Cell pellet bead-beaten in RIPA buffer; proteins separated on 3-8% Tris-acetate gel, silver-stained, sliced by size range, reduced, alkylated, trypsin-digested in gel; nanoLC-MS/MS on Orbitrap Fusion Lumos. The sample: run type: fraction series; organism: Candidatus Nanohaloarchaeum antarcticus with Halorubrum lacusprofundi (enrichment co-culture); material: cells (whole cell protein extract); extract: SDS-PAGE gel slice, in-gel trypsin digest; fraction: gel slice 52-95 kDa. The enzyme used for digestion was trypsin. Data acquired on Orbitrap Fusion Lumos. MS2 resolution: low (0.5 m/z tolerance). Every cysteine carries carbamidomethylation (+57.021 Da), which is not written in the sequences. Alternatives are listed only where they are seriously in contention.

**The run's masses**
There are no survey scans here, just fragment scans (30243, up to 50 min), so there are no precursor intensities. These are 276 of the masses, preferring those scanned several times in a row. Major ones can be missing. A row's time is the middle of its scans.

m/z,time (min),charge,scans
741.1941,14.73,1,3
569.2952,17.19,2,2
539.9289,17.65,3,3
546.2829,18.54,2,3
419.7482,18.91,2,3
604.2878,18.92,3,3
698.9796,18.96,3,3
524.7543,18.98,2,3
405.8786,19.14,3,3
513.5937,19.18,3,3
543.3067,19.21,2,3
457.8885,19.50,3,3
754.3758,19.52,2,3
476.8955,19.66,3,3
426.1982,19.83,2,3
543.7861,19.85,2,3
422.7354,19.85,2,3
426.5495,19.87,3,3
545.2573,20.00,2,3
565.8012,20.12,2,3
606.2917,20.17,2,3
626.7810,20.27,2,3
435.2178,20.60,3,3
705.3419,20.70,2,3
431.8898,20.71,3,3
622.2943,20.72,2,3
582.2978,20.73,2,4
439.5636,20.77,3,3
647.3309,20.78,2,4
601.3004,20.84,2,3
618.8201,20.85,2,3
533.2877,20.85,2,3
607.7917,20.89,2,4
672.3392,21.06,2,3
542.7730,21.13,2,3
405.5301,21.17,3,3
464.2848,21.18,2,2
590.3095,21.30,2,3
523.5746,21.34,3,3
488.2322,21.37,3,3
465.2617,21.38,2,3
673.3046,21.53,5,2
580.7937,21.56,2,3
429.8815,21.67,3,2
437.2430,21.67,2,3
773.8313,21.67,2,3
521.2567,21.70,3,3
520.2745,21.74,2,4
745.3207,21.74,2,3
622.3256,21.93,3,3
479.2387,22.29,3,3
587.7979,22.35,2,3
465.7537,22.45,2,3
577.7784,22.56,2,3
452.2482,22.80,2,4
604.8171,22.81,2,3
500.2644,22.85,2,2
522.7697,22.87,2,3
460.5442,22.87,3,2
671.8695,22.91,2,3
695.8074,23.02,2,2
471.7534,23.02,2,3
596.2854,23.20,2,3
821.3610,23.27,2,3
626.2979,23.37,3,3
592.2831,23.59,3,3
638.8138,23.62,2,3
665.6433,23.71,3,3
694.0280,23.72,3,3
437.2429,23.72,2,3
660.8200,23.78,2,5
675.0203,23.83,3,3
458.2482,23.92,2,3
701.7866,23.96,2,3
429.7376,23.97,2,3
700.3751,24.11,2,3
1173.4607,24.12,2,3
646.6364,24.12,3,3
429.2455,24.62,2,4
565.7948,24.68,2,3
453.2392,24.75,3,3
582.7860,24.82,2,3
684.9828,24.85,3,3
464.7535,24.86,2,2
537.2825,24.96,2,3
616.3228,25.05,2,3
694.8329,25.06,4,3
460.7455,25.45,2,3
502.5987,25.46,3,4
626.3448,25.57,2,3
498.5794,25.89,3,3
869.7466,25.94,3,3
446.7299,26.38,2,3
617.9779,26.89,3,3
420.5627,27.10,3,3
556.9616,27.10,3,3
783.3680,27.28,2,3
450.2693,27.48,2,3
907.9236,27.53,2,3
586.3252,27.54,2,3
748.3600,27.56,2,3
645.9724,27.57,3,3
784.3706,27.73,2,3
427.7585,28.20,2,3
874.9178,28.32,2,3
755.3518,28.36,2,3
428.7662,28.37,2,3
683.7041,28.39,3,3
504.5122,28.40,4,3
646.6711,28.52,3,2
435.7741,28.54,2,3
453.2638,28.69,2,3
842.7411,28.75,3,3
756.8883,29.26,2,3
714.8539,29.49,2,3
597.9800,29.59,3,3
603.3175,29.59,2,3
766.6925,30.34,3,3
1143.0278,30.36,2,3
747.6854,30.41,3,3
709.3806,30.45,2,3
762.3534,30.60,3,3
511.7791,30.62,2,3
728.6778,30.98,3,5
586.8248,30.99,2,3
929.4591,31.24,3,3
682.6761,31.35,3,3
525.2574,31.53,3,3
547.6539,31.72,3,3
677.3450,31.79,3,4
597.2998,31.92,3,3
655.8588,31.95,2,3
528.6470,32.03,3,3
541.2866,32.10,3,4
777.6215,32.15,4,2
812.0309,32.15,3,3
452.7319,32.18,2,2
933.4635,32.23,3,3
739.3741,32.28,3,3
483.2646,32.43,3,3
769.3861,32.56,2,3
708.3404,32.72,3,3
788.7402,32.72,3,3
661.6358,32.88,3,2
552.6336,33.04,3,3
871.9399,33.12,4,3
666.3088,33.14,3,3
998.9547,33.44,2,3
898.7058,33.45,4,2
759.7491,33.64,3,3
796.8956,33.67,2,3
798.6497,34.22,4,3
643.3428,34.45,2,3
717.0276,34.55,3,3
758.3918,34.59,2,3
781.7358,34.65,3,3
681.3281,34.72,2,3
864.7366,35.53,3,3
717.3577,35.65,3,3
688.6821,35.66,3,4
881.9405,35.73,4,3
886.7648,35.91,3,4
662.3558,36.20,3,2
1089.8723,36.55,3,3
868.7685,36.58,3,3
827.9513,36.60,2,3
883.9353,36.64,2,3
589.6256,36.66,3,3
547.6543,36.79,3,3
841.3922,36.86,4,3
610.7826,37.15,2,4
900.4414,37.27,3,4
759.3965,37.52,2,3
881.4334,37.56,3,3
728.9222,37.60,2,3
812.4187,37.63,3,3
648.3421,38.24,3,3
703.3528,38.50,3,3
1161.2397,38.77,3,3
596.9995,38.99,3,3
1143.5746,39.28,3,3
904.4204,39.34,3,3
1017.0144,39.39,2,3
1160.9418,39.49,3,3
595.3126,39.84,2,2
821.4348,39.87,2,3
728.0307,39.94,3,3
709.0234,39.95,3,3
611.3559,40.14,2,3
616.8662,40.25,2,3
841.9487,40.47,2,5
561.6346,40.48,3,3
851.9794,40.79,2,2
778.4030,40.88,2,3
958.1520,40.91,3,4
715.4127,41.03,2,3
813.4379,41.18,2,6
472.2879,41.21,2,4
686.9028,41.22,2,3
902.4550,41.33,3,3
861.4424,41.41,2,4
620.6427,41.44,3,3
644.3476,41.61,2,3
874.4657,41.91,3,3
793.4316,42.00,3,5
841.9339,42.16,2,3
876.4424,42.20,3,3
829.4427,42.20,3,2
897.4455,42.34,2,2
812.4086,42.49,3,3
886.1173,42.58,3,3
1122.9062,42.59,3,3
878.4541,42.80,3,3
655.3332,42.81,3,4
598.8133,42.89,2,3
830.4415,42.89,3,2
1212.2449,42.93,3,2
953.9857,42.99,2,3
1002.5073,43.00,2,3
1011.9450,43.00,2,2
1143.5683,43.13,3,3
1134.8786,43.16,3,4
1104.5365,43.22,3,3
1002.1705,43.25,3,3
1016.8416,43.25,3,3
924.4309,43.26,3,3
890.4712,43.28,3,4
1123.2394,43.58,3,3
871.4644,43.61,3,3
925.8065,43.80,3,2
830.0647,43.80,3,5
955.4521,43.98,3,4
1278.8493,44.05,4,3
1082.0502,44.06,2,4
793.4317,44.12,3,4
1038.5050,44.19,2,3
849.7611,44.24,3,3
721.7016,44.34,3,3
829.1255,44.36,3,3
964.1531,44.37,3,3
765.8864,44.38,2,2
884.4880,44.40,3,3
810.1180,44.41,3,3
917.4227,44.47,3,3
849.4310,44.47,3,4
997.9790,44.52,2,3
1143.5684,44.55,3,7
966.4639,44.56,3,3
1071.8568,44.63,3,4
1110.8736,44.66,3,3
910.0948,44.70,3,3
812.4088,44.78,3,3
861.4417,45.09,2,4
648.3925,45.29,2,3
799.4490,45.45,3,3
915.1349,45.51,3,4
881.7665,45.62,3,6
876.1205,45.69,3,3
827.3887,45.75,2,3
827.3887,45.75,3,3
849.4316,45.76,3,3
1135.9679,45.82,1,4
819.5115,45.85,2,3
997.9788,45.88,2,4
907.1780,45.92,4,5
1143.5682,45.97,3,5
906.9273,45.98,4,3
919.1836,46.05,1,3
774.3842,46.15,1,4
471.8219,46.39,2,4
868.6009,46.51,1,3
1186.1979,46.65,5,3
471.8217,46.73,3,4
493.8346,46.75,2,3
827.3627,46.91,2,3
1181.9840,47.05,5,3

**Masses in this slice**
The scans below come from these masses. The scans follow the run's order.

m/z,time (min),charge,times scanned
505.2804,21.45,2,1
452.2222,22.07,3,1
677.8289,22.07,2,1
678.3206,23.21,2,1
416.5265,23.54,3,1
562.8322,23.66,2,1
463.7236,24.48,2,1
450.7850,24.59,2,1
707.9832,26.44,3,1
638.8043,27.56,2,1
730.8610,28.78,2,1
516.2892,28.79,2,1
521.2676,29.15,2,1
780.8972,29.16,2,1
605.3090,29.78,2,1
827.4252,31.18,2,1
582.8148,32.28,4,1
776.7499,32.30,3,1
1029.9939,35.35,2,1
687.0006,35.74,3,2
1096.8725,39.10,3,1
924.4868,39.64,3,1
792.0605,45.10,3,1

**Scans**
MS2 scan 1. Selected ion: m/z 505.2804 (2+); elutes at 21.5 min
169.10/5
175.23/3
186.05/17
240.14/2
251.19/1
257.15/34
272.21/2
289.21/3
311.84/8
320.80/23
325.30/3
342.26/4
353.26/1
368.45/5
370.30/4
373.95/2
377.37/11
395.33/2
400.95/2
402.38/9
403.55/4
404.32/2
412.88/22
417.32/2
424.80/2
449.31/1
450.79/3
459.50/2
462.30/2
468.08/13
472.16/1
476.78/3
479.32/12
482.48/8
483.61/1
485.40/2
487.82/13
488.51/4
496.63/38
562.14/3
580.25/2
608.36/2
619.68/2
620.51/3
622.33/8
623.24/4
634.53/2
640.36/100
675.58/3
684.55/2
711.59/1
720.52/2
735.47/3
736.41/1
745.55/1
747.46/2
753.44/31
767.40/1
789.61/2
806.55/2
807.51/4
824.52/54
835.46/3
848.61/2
What each peak is:
175.23: y1
289.21: y2
402.38: y3
640.36: y5
320.80: y5²⁺
753.44: y6
377.37: y6²⁺
824.52: y7
412.88: y7²⁺
476.78: y8²⁺
186.05: b2
257.15: b3
370.30: b4
608.36: b6
835.46: b8
485.40: y4-H2O
622.33: y5-H2O
735.47: y6-H2O
468.08: y8-H2O²⁺
169.10: b2-NH3
342.26: a4
479.32: a5
496.63: parent-H2O²⁺
623.24: y5-H2O iso1
Potential peptides:
1. GQAIHTLNR - 99%

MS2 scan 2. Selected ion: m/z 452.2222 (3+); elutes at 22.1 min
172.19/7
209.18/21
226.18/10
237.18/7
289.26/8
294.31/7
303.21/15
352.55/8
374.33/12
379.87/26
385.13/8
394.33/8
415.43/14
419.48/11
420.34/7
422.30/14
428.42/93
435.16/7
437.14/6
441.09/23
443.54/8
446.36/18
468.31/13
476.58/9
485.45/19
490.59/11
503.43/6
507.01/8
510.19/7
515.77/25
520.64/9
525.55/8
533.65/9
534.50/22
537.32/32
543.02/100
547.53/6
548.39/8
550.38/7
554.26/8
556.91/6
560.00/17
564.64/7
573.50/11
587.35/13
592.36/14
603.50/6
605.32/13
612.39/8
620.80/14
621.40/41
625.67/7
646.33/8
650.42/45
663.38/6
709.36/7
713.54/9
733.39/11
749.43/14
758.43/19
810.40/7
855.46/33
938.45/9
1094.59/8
What each peak is:
422.30: y3
550.38: y4
621.40: y5
758.43: y6
379.87: y6²⁺
855.46: y7
428.42: y7²⁺
485.45: y8²⁺
543.02: y9²⁺
592.36: y10²⁺
620.80: y11²⁺
172.19: b2
603.50: y5-H2O
394.33: b8-H2O²⁺
446.36: parent-H2O³⁺
Potential peptides:
1. NGVDNPHAQFQK - 99%

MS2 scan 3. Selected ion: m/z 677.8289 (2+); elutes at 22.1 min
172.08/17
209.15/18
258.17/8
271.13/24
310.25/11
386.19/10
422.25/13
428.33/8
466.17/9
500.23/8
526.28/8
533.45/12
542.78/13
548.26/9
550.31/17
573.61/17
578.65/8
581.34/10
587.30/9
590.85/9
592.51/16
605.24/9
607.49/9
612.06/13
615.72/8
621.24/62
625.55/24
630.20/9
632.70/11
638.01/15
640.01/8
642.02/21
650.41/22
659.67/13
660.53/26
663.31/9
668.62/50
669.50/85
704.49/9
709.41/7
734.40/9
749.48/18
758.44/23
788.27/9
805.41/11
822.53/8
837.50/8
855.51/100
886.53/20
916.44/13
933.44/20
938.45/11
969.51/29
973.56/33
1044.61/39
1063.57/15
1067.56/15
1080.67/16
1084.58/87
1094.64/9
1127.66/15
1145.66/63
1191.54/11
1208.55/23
Same neutral mass as scan 2, at another charge and at about the same time. Shared peaks include scan 2's y3, y4, y5, y6, y7, y7²⁺, y9²⁺ and y10²⁺.
What each peak is:
422.25: y3
550.31: y4
621.24: y5
758.44: y6
855.51: y7
428.33: y7²⁺
969.51: y8
1084.58: y9
542.78: y9²⁺
592.51: y10²⁺
172.08: b2
271.13: b3
386.19: b4
500.23: b5
734.40: b7
805.41: b8
933.44: b9
1208.55: b11
258.17: y2-NH3
837.50: y7-H2O
1067.56: y9-NH3
788.27: b8-NH3
916.44: b9-NH3
1063.57: b10-NH3
1191.54: b11-NH3
668.62: parent-H2O²⁺
Potential peptides:
1. NGVDNPHAQFQK - 99%

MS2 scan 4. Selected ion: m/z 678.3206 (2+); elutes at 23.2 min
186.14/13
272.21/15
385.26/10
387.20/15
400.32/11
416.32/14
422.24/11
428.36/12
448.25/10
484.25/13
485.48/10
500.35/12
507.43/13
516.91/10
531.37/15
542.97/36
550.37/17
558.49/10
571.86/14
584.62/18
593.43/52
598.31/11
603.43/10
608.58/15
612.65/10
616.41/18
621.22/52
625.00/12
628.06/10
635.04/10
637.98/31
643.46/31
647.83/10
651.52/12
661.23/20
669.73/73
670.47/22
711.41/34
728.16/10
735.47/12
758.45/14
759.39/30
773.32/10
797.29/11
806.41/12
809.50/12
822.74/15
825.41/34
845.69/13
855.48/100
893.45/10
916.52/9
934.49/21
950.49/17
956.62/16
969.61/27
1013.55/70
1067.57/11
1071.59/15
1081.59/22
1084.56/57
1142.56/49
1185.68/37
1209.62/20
Against scan 2, the neutral mass is about 0.98 Da heavier. Recurring here: scan 2's y3, y4, y6, y7, y7²⁺ and y9²⁺.
What each peak is:
422.24: y3
550.37: y4
758.45: y6
855.48: y7
428.36: y7²⁺
969.61: y8
1084.56: y9
542.97: y9²⁺
272.21: b3
387.20: b4
598.31: b6
735.47: b7
806.41: b8
934.49: b9
1081.59: b10
1209.62: b11
603.43: y5-H2O
1067.57: y9-NH3
484.25: b5-NH3
916.52: b9-H2O
621.22: y11²⁺ or y5
669.73: parent-H2O²⁺
Potential peptides:
1. N[Deamidated]GVDNPHAQFQK - 95%

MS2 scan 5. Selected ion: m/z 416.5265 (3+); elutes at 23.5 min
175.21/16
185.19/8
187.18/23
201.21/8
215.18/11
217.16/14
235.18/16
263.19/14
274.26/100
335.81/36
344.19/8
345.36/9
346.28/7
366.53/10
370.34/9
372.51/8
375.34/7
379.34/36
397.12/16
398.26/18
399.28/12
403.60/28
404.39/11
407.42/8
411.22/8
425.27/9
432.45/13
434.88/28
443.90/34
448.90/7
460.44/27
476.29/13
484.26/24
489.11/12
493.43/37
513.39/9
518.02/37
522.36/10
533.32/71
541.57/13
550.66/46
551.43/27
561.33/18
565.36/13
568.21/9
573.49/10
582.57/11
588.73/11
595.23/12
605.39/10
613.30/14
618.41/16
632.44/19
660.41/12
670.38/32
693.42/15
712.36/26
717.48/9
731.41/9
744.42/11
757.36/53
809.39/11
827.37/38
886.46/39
What each peak is:
175.21: y1
274.26: y2
476.29: y4
533.32: y5
670.38: y6
335.81: y6²⁺
757.36: y7
379.34: y7²⁺
886.46: y8
443.90: y8²⁺
493.43: y9²⁺
550.66: y10²⁺
263.19: b2
344.19: b3-H2O
235.18: a2
Potential peptides:
1. FDVESHGSDVR - 99%

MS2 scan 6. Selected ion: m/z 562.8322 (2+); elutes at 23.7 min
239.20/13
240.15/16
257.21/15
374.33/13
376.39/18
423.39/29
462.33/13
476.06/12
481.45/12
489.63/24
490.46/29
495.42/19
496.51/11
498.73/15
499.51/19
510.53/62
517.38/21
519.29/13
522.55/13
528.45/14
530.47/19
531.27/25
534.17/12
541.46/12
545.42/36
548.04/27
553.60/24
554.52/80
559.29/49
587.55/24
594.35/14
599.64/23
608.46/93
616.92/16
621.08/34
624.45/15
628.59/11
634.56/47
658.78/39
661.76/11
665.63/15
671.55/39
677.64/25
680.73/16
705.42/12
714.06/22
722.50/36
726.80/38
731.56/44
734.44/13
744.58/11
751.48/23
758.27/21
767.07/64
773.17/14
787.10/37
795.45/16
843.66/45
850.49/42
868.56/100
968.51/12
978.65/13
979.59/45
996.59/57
What each peak is:
374.33: y3
608.46: y5
868.56: y7
996.59: y8
257.21: b2
517.38: b4
751.48: b6
850.49: b7
978.65: b8
239.20: b2-H2O
240.15: b2-NH3
734.44: b6-NH3
376.39: a3 or b6²⁺
Potential peptides:
1. KQFLPHVQK - 80%

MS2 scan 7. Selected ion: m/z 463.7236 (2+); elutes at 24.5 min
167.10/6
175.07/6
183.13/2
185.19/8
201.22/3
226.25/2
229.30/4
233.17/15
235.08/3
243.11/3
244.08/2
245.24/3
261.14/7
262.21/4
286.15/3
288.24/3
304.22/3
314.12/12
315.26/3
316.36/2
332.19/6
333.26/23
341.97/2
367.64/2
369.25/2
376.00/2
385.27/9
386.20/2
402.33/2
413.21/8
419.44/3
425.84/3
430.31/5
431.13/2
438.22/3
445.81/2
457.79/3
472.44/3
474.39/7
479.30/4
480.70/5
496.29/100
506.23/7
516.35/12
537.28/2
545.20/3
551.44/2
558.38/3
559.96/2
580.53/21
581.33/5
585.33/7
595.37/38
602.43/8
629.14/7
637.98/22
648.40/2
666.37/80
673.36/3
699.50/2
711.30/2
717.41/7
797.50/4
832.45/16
What each peak is:
175.07: y1
262.21: y2
333.26: y3
496.29: y4
595.37: y5
666.37: y6
797.50: y7
261.14: b2
332.19: b3
245.24: y2-NH3
479.30: y4-NH3
648.40: y6-H2O
243.11: b2-H2O
314.12: b3-H2O
413.21: b4-H2O
233.17: a2
304.22: a3
Potential peptides:
1. EMAVYASR - 99%

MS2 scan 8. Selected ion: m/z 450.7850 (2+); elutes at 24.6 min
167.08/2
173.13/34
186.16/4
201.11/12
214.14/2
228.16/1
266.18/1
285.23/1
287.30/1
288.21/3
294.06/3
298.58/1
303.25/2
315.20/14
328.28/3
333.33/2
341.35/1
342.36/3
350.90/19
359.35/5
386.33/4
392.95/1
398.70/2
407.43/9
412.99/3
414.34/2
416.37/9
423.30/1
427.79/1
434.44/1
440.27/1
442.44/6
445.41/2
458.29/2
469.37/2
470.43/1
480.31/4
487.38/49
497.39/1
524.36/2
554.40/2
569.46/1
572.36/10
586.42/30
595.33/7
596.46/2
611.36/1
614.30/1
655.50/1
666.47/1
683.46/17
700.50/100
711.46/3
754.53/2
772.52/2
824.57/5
What each peak is:
303.25: y2
416.37: y3
487.38: y4
586.42: y5
700.50: y6
350.90: y6²⁺
407.43: y7²⁺
201.11: b2
315.20: b3
414.34: b4
754.53: b7
683.46: y6-NH3
173.13: a2
386.33: a4
Potential peptides:
1. SLNVALRK - 99%

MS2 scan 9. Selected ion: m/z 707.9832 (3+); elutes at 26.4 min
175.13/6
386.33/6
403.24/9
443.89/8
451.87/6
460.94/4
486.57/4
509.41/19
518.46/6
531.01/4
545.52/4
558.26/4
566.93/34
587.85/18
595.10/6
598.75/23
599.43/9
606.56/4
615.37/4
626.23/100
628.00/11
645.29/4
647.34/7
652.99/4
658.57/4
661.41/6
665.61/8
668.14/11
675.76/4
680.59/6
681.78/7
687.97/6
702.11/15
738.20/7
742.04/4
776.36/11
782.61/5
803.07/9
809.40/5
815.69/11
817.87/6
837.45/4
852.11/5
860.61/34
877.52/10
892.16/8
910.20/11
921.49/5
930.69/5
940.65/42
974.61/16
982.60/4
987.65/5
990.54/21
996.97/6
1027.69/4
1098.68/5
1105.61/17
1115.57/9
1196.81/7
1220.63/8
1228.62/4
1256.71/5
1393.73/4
What each peak is:
175.13: y1
403.24: y3
647.34: y5
776.36: y6
877.52: y7
990.54: y8
1105.61: y9
1220.63: y10
668.14: y11²⁺
587.85: y14³⁺
626.23: y15³⁺
451.87: b7²⁺
509.41: b8²⁺
566.93: b9²⁺
860.61: b14²⁺
910.20: b15²⁺
974.61: b16²⁺
386.33: y3-NH3
1228.62: b10-NH3
803.07: y13²⁺ or b13²⁺
702.11: parent-H2O³⁺
Potential peptides:
1. MDDRIRDDDLTEEDVER - 99%

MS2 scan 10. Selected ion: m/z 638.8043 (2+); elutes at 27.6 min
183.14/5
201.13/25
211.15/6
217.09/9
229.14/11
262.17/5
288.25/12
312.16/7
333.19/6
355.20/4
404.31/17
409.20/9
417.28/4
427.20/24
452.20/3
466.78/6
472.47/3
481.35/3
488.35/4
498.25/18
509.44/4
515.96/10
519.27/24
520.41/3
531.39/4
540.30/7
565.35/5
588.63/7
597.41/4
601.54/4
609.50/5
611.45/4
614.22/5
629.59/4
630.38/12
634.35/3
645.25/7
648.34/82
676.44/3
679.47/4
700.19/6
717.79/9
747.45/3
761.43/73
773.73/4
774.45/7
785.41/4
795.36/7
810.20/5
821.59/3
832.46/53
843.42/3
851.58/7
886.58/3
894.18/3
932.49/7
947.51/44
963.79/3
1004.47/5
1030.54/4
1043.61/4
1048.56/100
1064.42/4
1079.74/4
What each peak is:
262.17: y2
333.19: y3
404.31: y4
519.27: y5
648.34: y6
761.43: y7
832.46: y8
947.51: y9
1048.56: y10
229.14: b2
1030.54: y10-H2O
515.96: y10-H2O²⁺
211.15: b2-H2O
312.16: b3-H2O
427.20: b4-H2O
498.25: b5-H2O
201.13: a2
417.28: a4
488.35: a5
520.41: y5 iso1
Potential peptides:
1. EVTDAIEDAASR - 99%

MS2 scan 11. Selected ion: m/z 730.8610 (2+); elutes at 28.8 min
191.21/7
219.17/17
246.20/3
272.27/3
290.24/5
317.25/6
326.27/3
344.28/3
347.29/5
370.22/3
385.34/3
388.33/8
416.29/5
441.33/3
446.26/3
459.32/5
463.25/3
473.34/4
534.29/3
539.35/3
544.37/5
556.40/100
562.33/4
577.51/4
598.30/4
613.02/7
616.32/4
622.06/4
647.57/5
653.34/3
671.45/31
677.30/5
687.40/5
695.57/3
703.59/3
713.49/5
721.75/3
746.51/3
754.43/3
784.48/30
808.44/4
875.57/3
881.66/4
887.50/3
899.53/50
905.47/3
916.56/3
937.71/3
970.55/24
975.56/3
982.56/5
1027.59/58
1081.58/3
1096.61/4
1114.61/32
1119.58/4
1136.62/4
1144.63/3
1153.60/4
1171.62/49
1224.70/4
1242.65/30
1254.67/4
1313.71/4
What each peak is:
246.20: y2
317.25: y3
388.33: y4
459.32: y5
556.40: y6
671.45: y7
784.48: y8
899.53: y9
970.55: y10
1027.59: y11
1114.61: y12
1171.62: y13
1242.65: y14
1313.71: y15
219.17: b2
290.24: b3
347.29: b4
562.33: b7
677.30: b8
905.47: b10
1144.63: b13
370.22: y4-H2O
539.35: y6-NH3
653.34: y7-H2O
1096.61: y12-H2O
1153.60: y13-H2O
1224.70: y14-H2O
272.27: b3-H2O
416.29: b5-H2O
473.34: b6-H2O
544.37: b7-H2O
887.50: b10-H2O
191.21: a2
463.25: a6
534.29: a7
Potential peptides:
1. FAAGSGADLDPAAAAR - 99%

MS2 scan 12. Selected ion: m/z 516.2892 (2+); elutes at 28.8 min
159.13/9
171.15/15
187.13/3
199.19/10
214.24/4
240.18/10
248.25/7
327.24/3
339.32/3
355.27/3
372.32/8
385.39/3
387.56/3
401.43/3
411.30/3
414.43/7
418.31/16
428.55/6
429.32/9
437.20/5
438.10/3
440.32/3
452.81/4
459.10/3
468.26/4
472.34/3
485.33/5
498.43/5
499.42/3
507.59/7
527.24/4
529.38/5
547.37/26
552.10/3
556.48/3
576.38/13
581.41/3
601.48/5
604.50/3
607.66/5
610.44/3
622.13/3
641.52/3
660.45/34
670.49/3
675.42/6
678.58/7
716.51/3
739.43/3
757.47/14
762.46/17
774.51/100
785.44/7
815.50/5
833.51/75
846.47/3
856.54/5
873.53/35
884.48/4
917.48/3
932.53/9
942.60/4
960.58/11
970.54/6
What each peak is:
248.25: y2
418.31: y4
547.37: y5
660.45: y6
774.51: y7
873.53: y8
960.58: y9
159.13: b2
372.32: b4
485.33: b5
529.38: y5-H2O
757.47: y7-NH3
856.54: y8-NH3
942.60: y9-H2O
240.18: b3-H2O
355.27: b4-NH3
468.26: b5-NH3
Potential peptides:
1. ASVNLEGITK - 99%

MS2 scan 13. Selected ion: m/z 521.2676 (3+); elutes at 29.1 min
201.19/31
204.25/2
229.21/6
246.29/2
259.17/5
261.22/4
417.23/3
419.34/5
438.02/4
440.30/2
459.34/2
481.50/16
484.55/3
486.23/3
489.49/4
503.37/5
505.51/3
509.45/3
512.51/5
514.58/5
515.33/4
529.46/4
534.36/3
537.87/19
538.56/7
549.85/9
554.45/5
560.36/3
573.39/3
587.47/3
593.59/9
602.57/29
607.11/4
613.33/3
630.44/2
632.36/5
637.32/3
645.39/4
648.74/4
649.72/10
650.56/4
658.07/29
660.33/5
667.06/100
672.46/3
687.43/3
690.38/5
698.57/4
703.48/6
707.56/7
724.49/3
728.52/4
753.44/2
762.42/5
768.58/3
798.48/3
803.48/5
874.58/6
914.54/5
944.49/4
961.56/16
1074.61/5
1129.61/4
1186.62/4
What each peak is:
204.25: y2
419.34: y4
534.36: y5
690.38: y6
803.48: y7
874.58: y8
961.56: y9
481.50: y9²⁺
1074.61: y10
537.87: y10²⁺
602.57: y11²⁺
667.06: y12²⁺
229.21: b2
687.43: b6
672.46: y6-H2O
593.59: y11-H2O²⁺
658.07: y12-H2O²⁺
201.19: a2
Potential peptides:
1. DIEEISALRDSQGK at M+1 - 99%

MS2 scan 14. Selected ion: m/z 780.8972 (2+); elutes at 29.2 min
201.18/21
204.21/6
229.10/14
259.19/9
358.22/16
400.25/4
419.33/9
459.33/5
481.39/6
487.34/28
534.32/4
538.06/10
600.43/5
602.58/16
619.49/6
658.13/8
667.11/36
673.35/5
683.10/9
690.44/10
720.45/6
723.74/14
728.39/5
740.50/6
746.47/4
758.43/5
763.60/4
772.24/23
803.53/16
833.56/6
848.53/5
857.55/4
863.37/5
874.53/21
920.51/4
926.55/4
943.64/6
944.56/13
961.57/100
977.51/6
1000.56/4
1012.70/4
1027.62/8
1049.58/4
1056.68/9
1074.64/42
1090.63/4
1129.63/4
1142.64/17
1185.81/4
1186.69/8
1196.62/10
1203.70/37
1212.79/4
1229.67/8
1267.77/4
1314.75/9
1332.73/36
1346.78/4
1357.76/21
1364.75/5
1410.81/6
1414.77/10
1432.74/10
What each peak is:
204.21: y2
419.33: y4
534.32: y5
690.44: y6
803.53: y7
874.53: y8
961.57: y9
481.39: y9²⁺
1074.64: y10
538.06: y10²⁺
1203.70: y11
602.58: y11²⁺
1332.73: y12
667.11: y12²⁺
723.74: y13²⁺
229.10: b2
358.22: b3
487.34: b4
600.43: b5
758.43: b7
1027.62: b9
1142.64: b10
1229.67: b11
1357.76: b12
1414.77: b13
673.35: y6-NH3
857.55: y8-NH3
943.64: y9-H2O
944.56: y9-NH3
1056.68: y10-H2O
1185.81: y11-H2O
1186.69: y11-NH3
1314.75: y12-H2O
740.50: b7-H2O
201.18: a2
459.33: a4
772.24: parent-H2O²⁺
Potential peptides:
1. DIEEISALRDSQGK - 99%

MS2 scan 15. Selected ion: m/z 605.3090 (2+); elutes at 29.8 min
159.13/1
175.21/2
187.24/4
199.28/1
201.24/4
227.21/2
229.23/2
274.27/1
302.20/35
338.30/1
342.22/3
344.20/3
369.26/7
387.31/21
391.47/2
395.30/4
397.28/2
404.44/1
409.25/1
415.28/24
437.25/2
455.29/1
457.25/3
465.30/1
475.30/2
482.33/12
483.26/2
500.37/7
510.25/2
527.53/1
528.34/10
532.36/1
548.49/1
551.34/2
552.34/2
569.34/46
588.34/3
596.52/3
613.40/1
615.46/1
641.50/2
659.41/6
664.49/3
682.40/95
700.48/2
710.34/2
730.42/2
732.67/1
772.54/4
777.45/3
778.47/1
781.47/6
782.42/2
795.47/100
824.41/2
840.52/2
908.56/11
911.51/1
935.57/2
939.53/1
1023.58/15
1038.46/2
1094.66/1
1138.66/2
What each peak is:
175.21: y1
338.30: y2
395.30: y3
482.33: y4
569.34: y5
682.40: y6
795.47: y7
908.56: y8
1023.58: y9
1138.66: y10
187.24: b2
302.20: b3
415.28: b4
528.34: b5
641.50: b6
552.34: y5-NH3
664.49: y6-H2O
777.45: y7-H2O
397.28: b4-H2O
510.25: b5-H2O
710.34: b7-H2O
387.31: a4
500.37: a5
596.52: parent-H2O²⁺
483.26: y4 iso1
Potential peptides:
1. ADDIIISSGYR - 99%

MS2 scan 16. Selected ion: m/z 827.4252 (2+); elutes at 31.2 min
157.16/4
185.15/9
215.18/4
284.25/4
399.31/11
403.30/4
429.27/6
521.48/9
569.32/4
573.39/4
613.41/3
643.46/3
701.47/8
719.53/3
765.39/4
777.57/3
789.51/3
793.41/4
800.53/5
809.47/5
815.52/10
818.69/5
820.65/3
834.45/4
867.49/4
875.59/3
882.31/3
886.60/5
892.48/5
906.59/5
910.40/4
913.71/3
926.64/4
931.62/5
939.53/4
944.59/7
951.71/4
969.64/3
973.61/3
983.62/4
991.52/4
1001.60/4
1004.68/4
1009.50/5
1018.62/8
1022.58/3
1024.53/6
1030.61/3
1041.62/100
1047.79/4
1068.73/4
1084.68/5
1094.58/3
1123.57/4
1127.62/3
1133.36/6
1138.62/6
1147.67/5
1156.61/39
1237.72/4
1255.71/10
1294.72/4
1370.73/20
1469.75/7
What each peak is:
403.30: y3
573.39: y5
701.47: y7
815.52: y8
944.59: y9
1041.62: y10
521.48: y10²⁺
1156.61: y11
1255.71: y12
1370.73: y13
1469.75: y14
185.15: b2
284.25: b3
399.31: b4
613.41: b6
1024.53: y10-NH3
1138.62: y11-H2O
1237.72: y12-H2O
Potential peptides:
1. AIVDVDPENGAAVVER - 99%

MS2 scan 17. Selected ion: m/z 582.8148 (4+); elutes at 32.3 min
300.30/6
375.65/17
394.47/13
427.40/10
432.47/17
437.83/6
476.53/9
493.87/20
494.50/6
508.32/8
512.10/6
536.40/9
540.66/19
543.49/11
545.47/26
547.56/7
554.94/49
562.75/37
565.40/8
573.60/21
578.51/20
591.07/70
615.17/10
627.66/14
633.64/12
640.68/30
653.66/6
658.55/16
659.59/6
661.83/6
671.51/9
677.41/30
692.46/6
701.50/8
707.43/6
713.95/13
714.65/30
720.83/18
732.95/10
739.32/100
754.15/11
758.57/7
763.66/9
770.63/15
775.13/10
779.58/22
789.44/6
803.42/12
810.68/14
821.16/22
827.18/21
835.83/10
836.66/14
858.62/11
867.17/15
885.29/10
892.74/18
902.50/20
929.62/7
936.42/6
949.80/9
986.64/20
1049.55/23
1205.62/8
What each peak is:
432.47: y3
545.47: y4
658.55: y5
858.62: y7
929.62: y8
986.64: y9
493.87: y9²⁺
562.75: y10²⁺
375.65: y10³⁺
591.07: y11²⁺
394.47: y11³⁺
640.68: y12²⁺
427.40: y12³⁺
713.95: y13²⁺
476.53: y13³⁺
763.66: y14²⁺
821.16: y15²⁺
885.29: y16²⁺
949.80: y17²⁺
677.41: y18³⁺
739.32: y20³⁺
300.30: b3
803.42: b7
902.50: b8
1049.55: b9
1205.62: b11
779.58: b15²⁺
892.74: b17²⁺
770.63: b15-H2O²⁺
827.18: b16-H2O²⁺
578.51: parent-H2O⁴⁺
659.59: y5 iso1
Potential peptides:
1. LGEMEKDVFVGHGASLLLKER - 99%

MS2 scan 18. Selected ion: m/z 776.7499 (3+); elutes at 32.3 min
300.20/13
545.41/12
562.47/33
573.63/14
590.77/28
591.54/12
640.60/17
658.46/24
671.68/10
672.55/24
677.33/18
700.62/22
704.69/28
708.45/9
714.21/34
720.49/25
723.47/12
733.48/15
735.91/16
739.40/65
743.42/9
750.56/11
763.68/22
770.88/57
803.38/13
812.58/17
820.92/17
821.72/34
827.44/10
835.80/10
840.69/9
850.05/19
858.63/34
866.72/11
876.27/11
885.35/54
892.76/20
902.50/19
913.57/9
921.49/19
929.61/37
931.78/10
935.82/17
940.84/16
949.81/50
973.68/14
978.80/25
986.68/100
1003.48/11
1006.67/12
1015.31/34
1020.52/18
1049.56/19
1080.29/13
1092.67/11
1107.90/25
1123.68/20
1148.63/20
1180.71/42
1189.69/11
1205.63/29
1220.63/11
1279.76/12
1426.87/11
The same neutral mass as scan 17, at another charge and at about the same time. Recurring here: scan 17's y12²⁺, y13²⁺, y14²⁺, y15²⁺, y16²⁺, y17²⁺, y18³⁺ and y20³⁺.
What each peak is:
545.41: y4
658.46: y5
858.63: y7
929.61: y8
986.68: y9
1123.68: y10
562.47: y10²⁺
1180.71: y11
1279.76: y12
640.60: y12²⁺
1426.87: y13
714.21: y13²⁺
763.68: y14²⁺
820.92: y15²⁺
885.35: y16²⁺
949.81: y17²⁺
1015.31: y18²⁺
677.33: y18³⁺
739.40: y20³⁺
300.20: b3
803.38: b7
902.50: b8
1049.56: b9
1148.63: b10
1205.63: b11
700.62: b13²⁺
735.91: b14²⁺
835.80: b16²⁺
892.76: b17²⁺
590.77: y11²⁺ or y16³⁺
770.88: parent-H2O³⁺
Potential peptides:
1. LGEMEKDVFVGHGASLLLKER - 99%

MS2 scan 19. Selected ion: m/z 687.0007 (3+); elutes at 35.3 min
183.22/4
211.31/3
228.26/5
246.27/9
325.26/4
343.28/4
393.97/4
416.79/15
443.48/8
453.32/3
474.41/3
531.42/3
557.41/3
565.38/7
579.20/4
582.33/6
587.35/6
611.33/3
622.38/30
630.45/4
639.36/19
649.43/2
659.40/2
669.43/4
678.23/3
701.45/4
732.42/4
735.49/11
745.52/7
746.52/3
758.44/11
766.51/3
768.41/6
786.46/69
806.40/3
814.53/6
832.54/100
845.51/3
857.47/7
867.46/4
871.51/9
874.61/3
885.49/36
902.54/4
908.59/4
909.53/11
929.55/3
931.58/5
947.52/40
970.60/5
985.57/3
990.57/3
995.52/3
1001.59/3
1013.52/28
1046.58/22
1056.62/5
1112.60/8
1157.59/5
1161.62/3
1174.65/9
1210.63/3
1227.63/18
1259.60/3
What each peak is:
246.27: y2
565.38: y5
622.38: y6
735.49: y7
832.54: y8
416.79: y8²⁺
947.52: y9
474.41: y9²⁺
1046.58: y10
1174.65: y11
453.32: b4
582.33: b5
639.36: b6
786.46: b7
885.49: b8
1013.52: b9
1112.60: b10
1227.63: b11
228.26: y2-H2O
343.28: y3-H2O
814.53: y8-H2O
929.55: y9-H2O
1157.59: y11-NH3
768.41: b7-H2O
867.46: b8-H2O
995.52: b9-H2O
1210.63: b11-NH3
611.33: a6
758.44: a7
857.47: a8
Potential peptides:
1. HVTDEGFVQVDPLGGFDAR - 99%

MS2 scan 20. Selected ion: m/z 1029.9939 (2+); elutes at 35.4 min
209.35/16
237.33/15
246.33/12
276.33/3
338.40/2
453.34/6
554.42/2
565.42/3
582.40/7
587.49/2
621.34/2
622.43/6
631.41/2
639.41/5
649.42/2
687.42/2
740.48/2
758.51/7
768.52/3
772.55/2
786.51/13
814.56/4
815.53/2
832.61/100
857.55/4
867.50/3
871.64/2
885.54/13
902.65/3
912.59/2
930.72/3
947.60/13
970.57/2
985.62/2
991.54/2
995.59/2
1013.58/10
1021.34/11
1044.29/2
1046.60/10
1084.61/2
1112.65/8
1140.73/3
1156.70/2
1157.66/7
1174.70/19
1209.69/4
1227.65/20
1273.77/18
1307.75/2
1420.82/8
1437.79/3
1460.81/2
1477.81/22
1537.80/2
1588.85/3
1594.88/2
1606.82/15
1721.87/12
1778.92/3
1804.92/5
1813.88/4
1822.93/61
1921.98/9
Same neutral mass as scan 19, in a different charge state and at about the same time. Recurring here: scan 19's b11, y2, y5, y6, y8, y9, y10 and y11.
What each peak is:
246.33: y2
565.42: y5
622.43: y6
832.61: y8
947.60: y9
1046.60: y10
1174.70: y11
1273.77: y12
1477.81: y14
1606.82: y15
1721.87: y16
1822.93: y17
1921.98: y18
237.33: b2
338.40: b3
453.34: b4
582.40: b5
639.41: b6
786.51: b7
885.54: b8
1013.58: b9
1112.65: b10
1227.65: b11
1437.79: b13
1813.88: b17
814.56: y8-H2O
1156.70: y11-H2O
1157.66: y11-NH3
1460.81: y14-NH3
1588.85: y15-H2O
1804.92: y17-H2O
621.34: b6-H2O
768.52: b7-H2O
867.50: b8-H2O
995.59: b9-H2O
1209.69: b11-H2O
1307.75: b12-NH3
209.35: a2
554.42: a5
758.51: a7
857.55: a8
1021.34: parent-H2O²⁺
Potential peptides:
1. HVTDEGFVQVDPLGGFDAR - 99%

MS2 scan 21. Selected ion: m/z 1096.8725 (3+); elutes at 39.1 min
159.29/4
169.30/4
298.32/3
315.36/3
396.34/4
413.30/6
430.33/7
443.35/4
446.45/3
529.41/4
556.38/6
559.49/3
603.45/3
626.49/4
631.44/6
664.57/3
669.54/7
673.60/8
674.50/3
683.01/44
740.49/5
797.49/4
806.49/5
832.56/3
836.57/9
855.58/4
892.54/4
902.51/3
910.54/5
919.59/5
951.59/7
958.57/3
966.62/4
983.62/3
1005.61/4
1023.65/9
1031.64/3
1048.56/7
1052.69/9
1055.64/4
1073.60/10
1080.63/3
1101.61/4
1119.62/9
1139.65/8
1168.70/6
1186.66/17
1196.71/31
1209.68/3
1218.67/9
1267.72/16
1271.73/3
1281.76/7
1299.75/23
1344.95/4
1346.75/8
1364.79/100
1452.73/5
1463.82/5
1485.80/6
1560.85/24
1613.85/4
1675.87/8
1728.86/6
What each peak is:
559.49: y5
673.60: y6
836.57: y7
951.59: y8
1052.69: y9
1139.65: y10
1196.71: y11
1267.72: y12
1364.79: y13
683.01: y13²⁺
1463.82: y14
1560.85: y15
1675.87: y16
902.51: y17²⁺
631.44: b6
958.57: b9
1073.60: b10
1186.66: b11
1299.75: b12
1485.80: b13
1613.85: b14
1728.86: b15
443.35: y4-NH3
1346.75: y13-H2O
413.30: b4-H2O
1055.64: b10-H2O
1168.70: b11-H2O
603.45: a6
1271.73: a12
674.50: y6 iso1
Potential peptides:
1. YIGPEAPTEDLIWQDPVPAGSTDYNVE[Methyl]AVK - 70%
2. YIGPEAPTEDLIWQDPVPAGSTDYNVEAVK[Methyl] - 10%

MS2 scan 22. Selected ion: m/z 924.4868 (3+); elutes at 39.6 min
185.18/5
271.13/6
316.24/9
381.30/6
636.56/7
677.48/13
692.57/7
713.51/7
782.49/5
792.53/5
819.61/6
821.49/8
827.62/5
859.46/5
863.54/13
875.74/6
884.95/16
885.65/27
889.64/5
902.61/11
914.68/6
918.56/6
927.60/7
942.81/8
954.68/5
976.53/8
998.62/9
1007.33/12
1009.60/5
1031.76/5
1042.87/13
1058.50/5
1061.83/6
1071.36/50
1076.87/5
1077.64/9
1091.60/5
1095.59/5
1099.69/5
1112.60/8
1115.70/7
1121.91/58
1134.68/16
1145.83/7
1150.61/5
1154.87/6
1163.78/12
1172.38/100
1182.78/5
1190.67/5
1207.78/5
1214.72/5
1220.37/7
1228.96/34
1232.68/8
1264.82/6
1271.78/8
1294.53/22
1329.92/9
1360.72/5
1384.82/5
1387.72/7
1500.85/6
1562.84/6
What each peak is:
677.48: y5
792.53: y6
863.54: y7
976.53: y8
1077.64: y9
1134.68: y10
1271.78: y11
636.56: y11²⁺
1384.82: y12
884.95: y15²⁺
942.81: y16²⁺
1007.33: y17²⁺
1042.87: y18²⁺
1071.36: y19²⁺
1121.91: y20²⁺
1172.38: y21²⁺
1228.96: y22²⁺
1294.53: y23²⁺
1329.92: y24²⁺
185.18: b2
316.24: b3
1387.72: b13
1500.85: b14
1112.60: y20-H2O²⁺
889.64: b17-H2O²⁺
1095.59: b21-H2O²⁺
918.56: parent-H2O³⁺
Potential peptides:
1. LAMLTTGAEDIRDLHGTLADIEFLR - 99%

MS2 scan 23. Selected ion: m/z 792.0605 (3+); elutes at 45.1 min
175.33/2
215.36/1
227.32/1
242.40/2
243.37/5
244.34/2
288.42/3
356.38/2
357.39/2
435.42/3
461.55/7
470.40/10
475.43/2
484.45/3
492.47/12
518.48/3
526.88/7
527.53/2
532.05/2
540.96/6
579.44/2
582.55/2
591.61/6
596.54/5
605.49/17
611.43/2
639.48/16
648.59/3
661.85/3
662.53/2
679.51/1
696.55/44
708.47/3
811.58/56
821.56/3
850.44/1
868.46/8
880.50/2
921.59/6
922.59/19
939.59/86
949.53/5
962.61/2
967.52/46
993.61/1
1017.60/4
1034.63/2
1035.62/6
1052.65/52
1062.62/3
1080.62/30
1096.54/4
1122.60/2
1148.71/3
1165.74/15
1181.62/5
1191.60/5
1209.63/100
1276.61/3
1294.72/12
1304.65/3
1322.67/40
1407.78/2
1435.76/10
What each peak is:
175.33: y1
288.42: y2
435.42: y3
492.47: y4
696.55: y6
811.58: y7
939.59: y8
470.40: y8²⁺
1052.65: y9
526.88: y9²⁺
1165.74: y10
1294.72: y11
1407.78: y12
967.52: b10
1080.62: b11
540.96: b11²⁺
1209.63: b12
605.49: b12²⁺
1322.67: b13
661.85: b13²⁺
1435.76: b14
921.59: y8-H2O
922.59: y8-NH3
1148.71: y10-NH3
949.53: b10-H2O
1062.62: b11-H2O
532.05: b11-H2O²⁺
1191.60: b12-H2O
596.54: b12-H2O²⁺
1304.65: b13-H2O
639.48: y5 or b6
Potential peptides:
1. SGEDIHGDGVLEILQDGFGFLR - 99%

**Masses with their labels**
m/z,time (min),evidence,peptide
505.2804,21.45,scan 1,GQAIHTLNR
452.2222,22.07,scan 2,NGVDNPHAQFQK
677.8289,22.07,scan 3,NGVDNPHAQFQK
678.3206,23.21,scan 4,N[Deamidated]GVDNPHAQFQK
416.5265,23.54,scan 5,FDVESHGSDVR
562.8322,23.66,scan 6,KQFLPHVQK (uncertain)
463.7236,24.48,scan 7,EMAVYASR
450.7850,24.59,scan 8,SLNVALRK
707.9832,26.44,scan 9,MDDRIRDDDLTEEDVER
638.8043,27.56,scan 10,EVTDAIEDAASR
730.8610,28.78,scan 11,FAAGSGADLDPAAAAR
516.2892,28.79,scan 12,ASVNLEGITK
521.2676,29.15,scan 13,DIEEISALRDSQGK at M+1
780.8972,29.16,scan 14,DIEEISALRDSQGK
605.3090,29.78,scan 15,ADDIIISSGYR
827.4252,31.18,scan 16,AIVDVDPENGAAVVER
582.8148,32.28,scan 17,LGEMEKDVFVGHGASLLLKER
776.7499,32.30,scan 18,LGEMEKDVFVGHGASLLLKER
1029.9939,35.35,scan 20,HVTDEGFVQVDPLGGFDAR
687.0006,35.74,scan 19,HVTDEGFVQVDPLGGFDAR
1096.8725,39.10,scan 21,YIGPEAPTEDLIWQDPVPAGSTDYNVE[Methyl]AVK (uncertain)
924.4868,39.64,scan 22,LAMLTTGAEDIRDLHGTLADIEFLR
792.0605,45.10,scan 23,SGEDIHGDGVLEILQDGFGFLR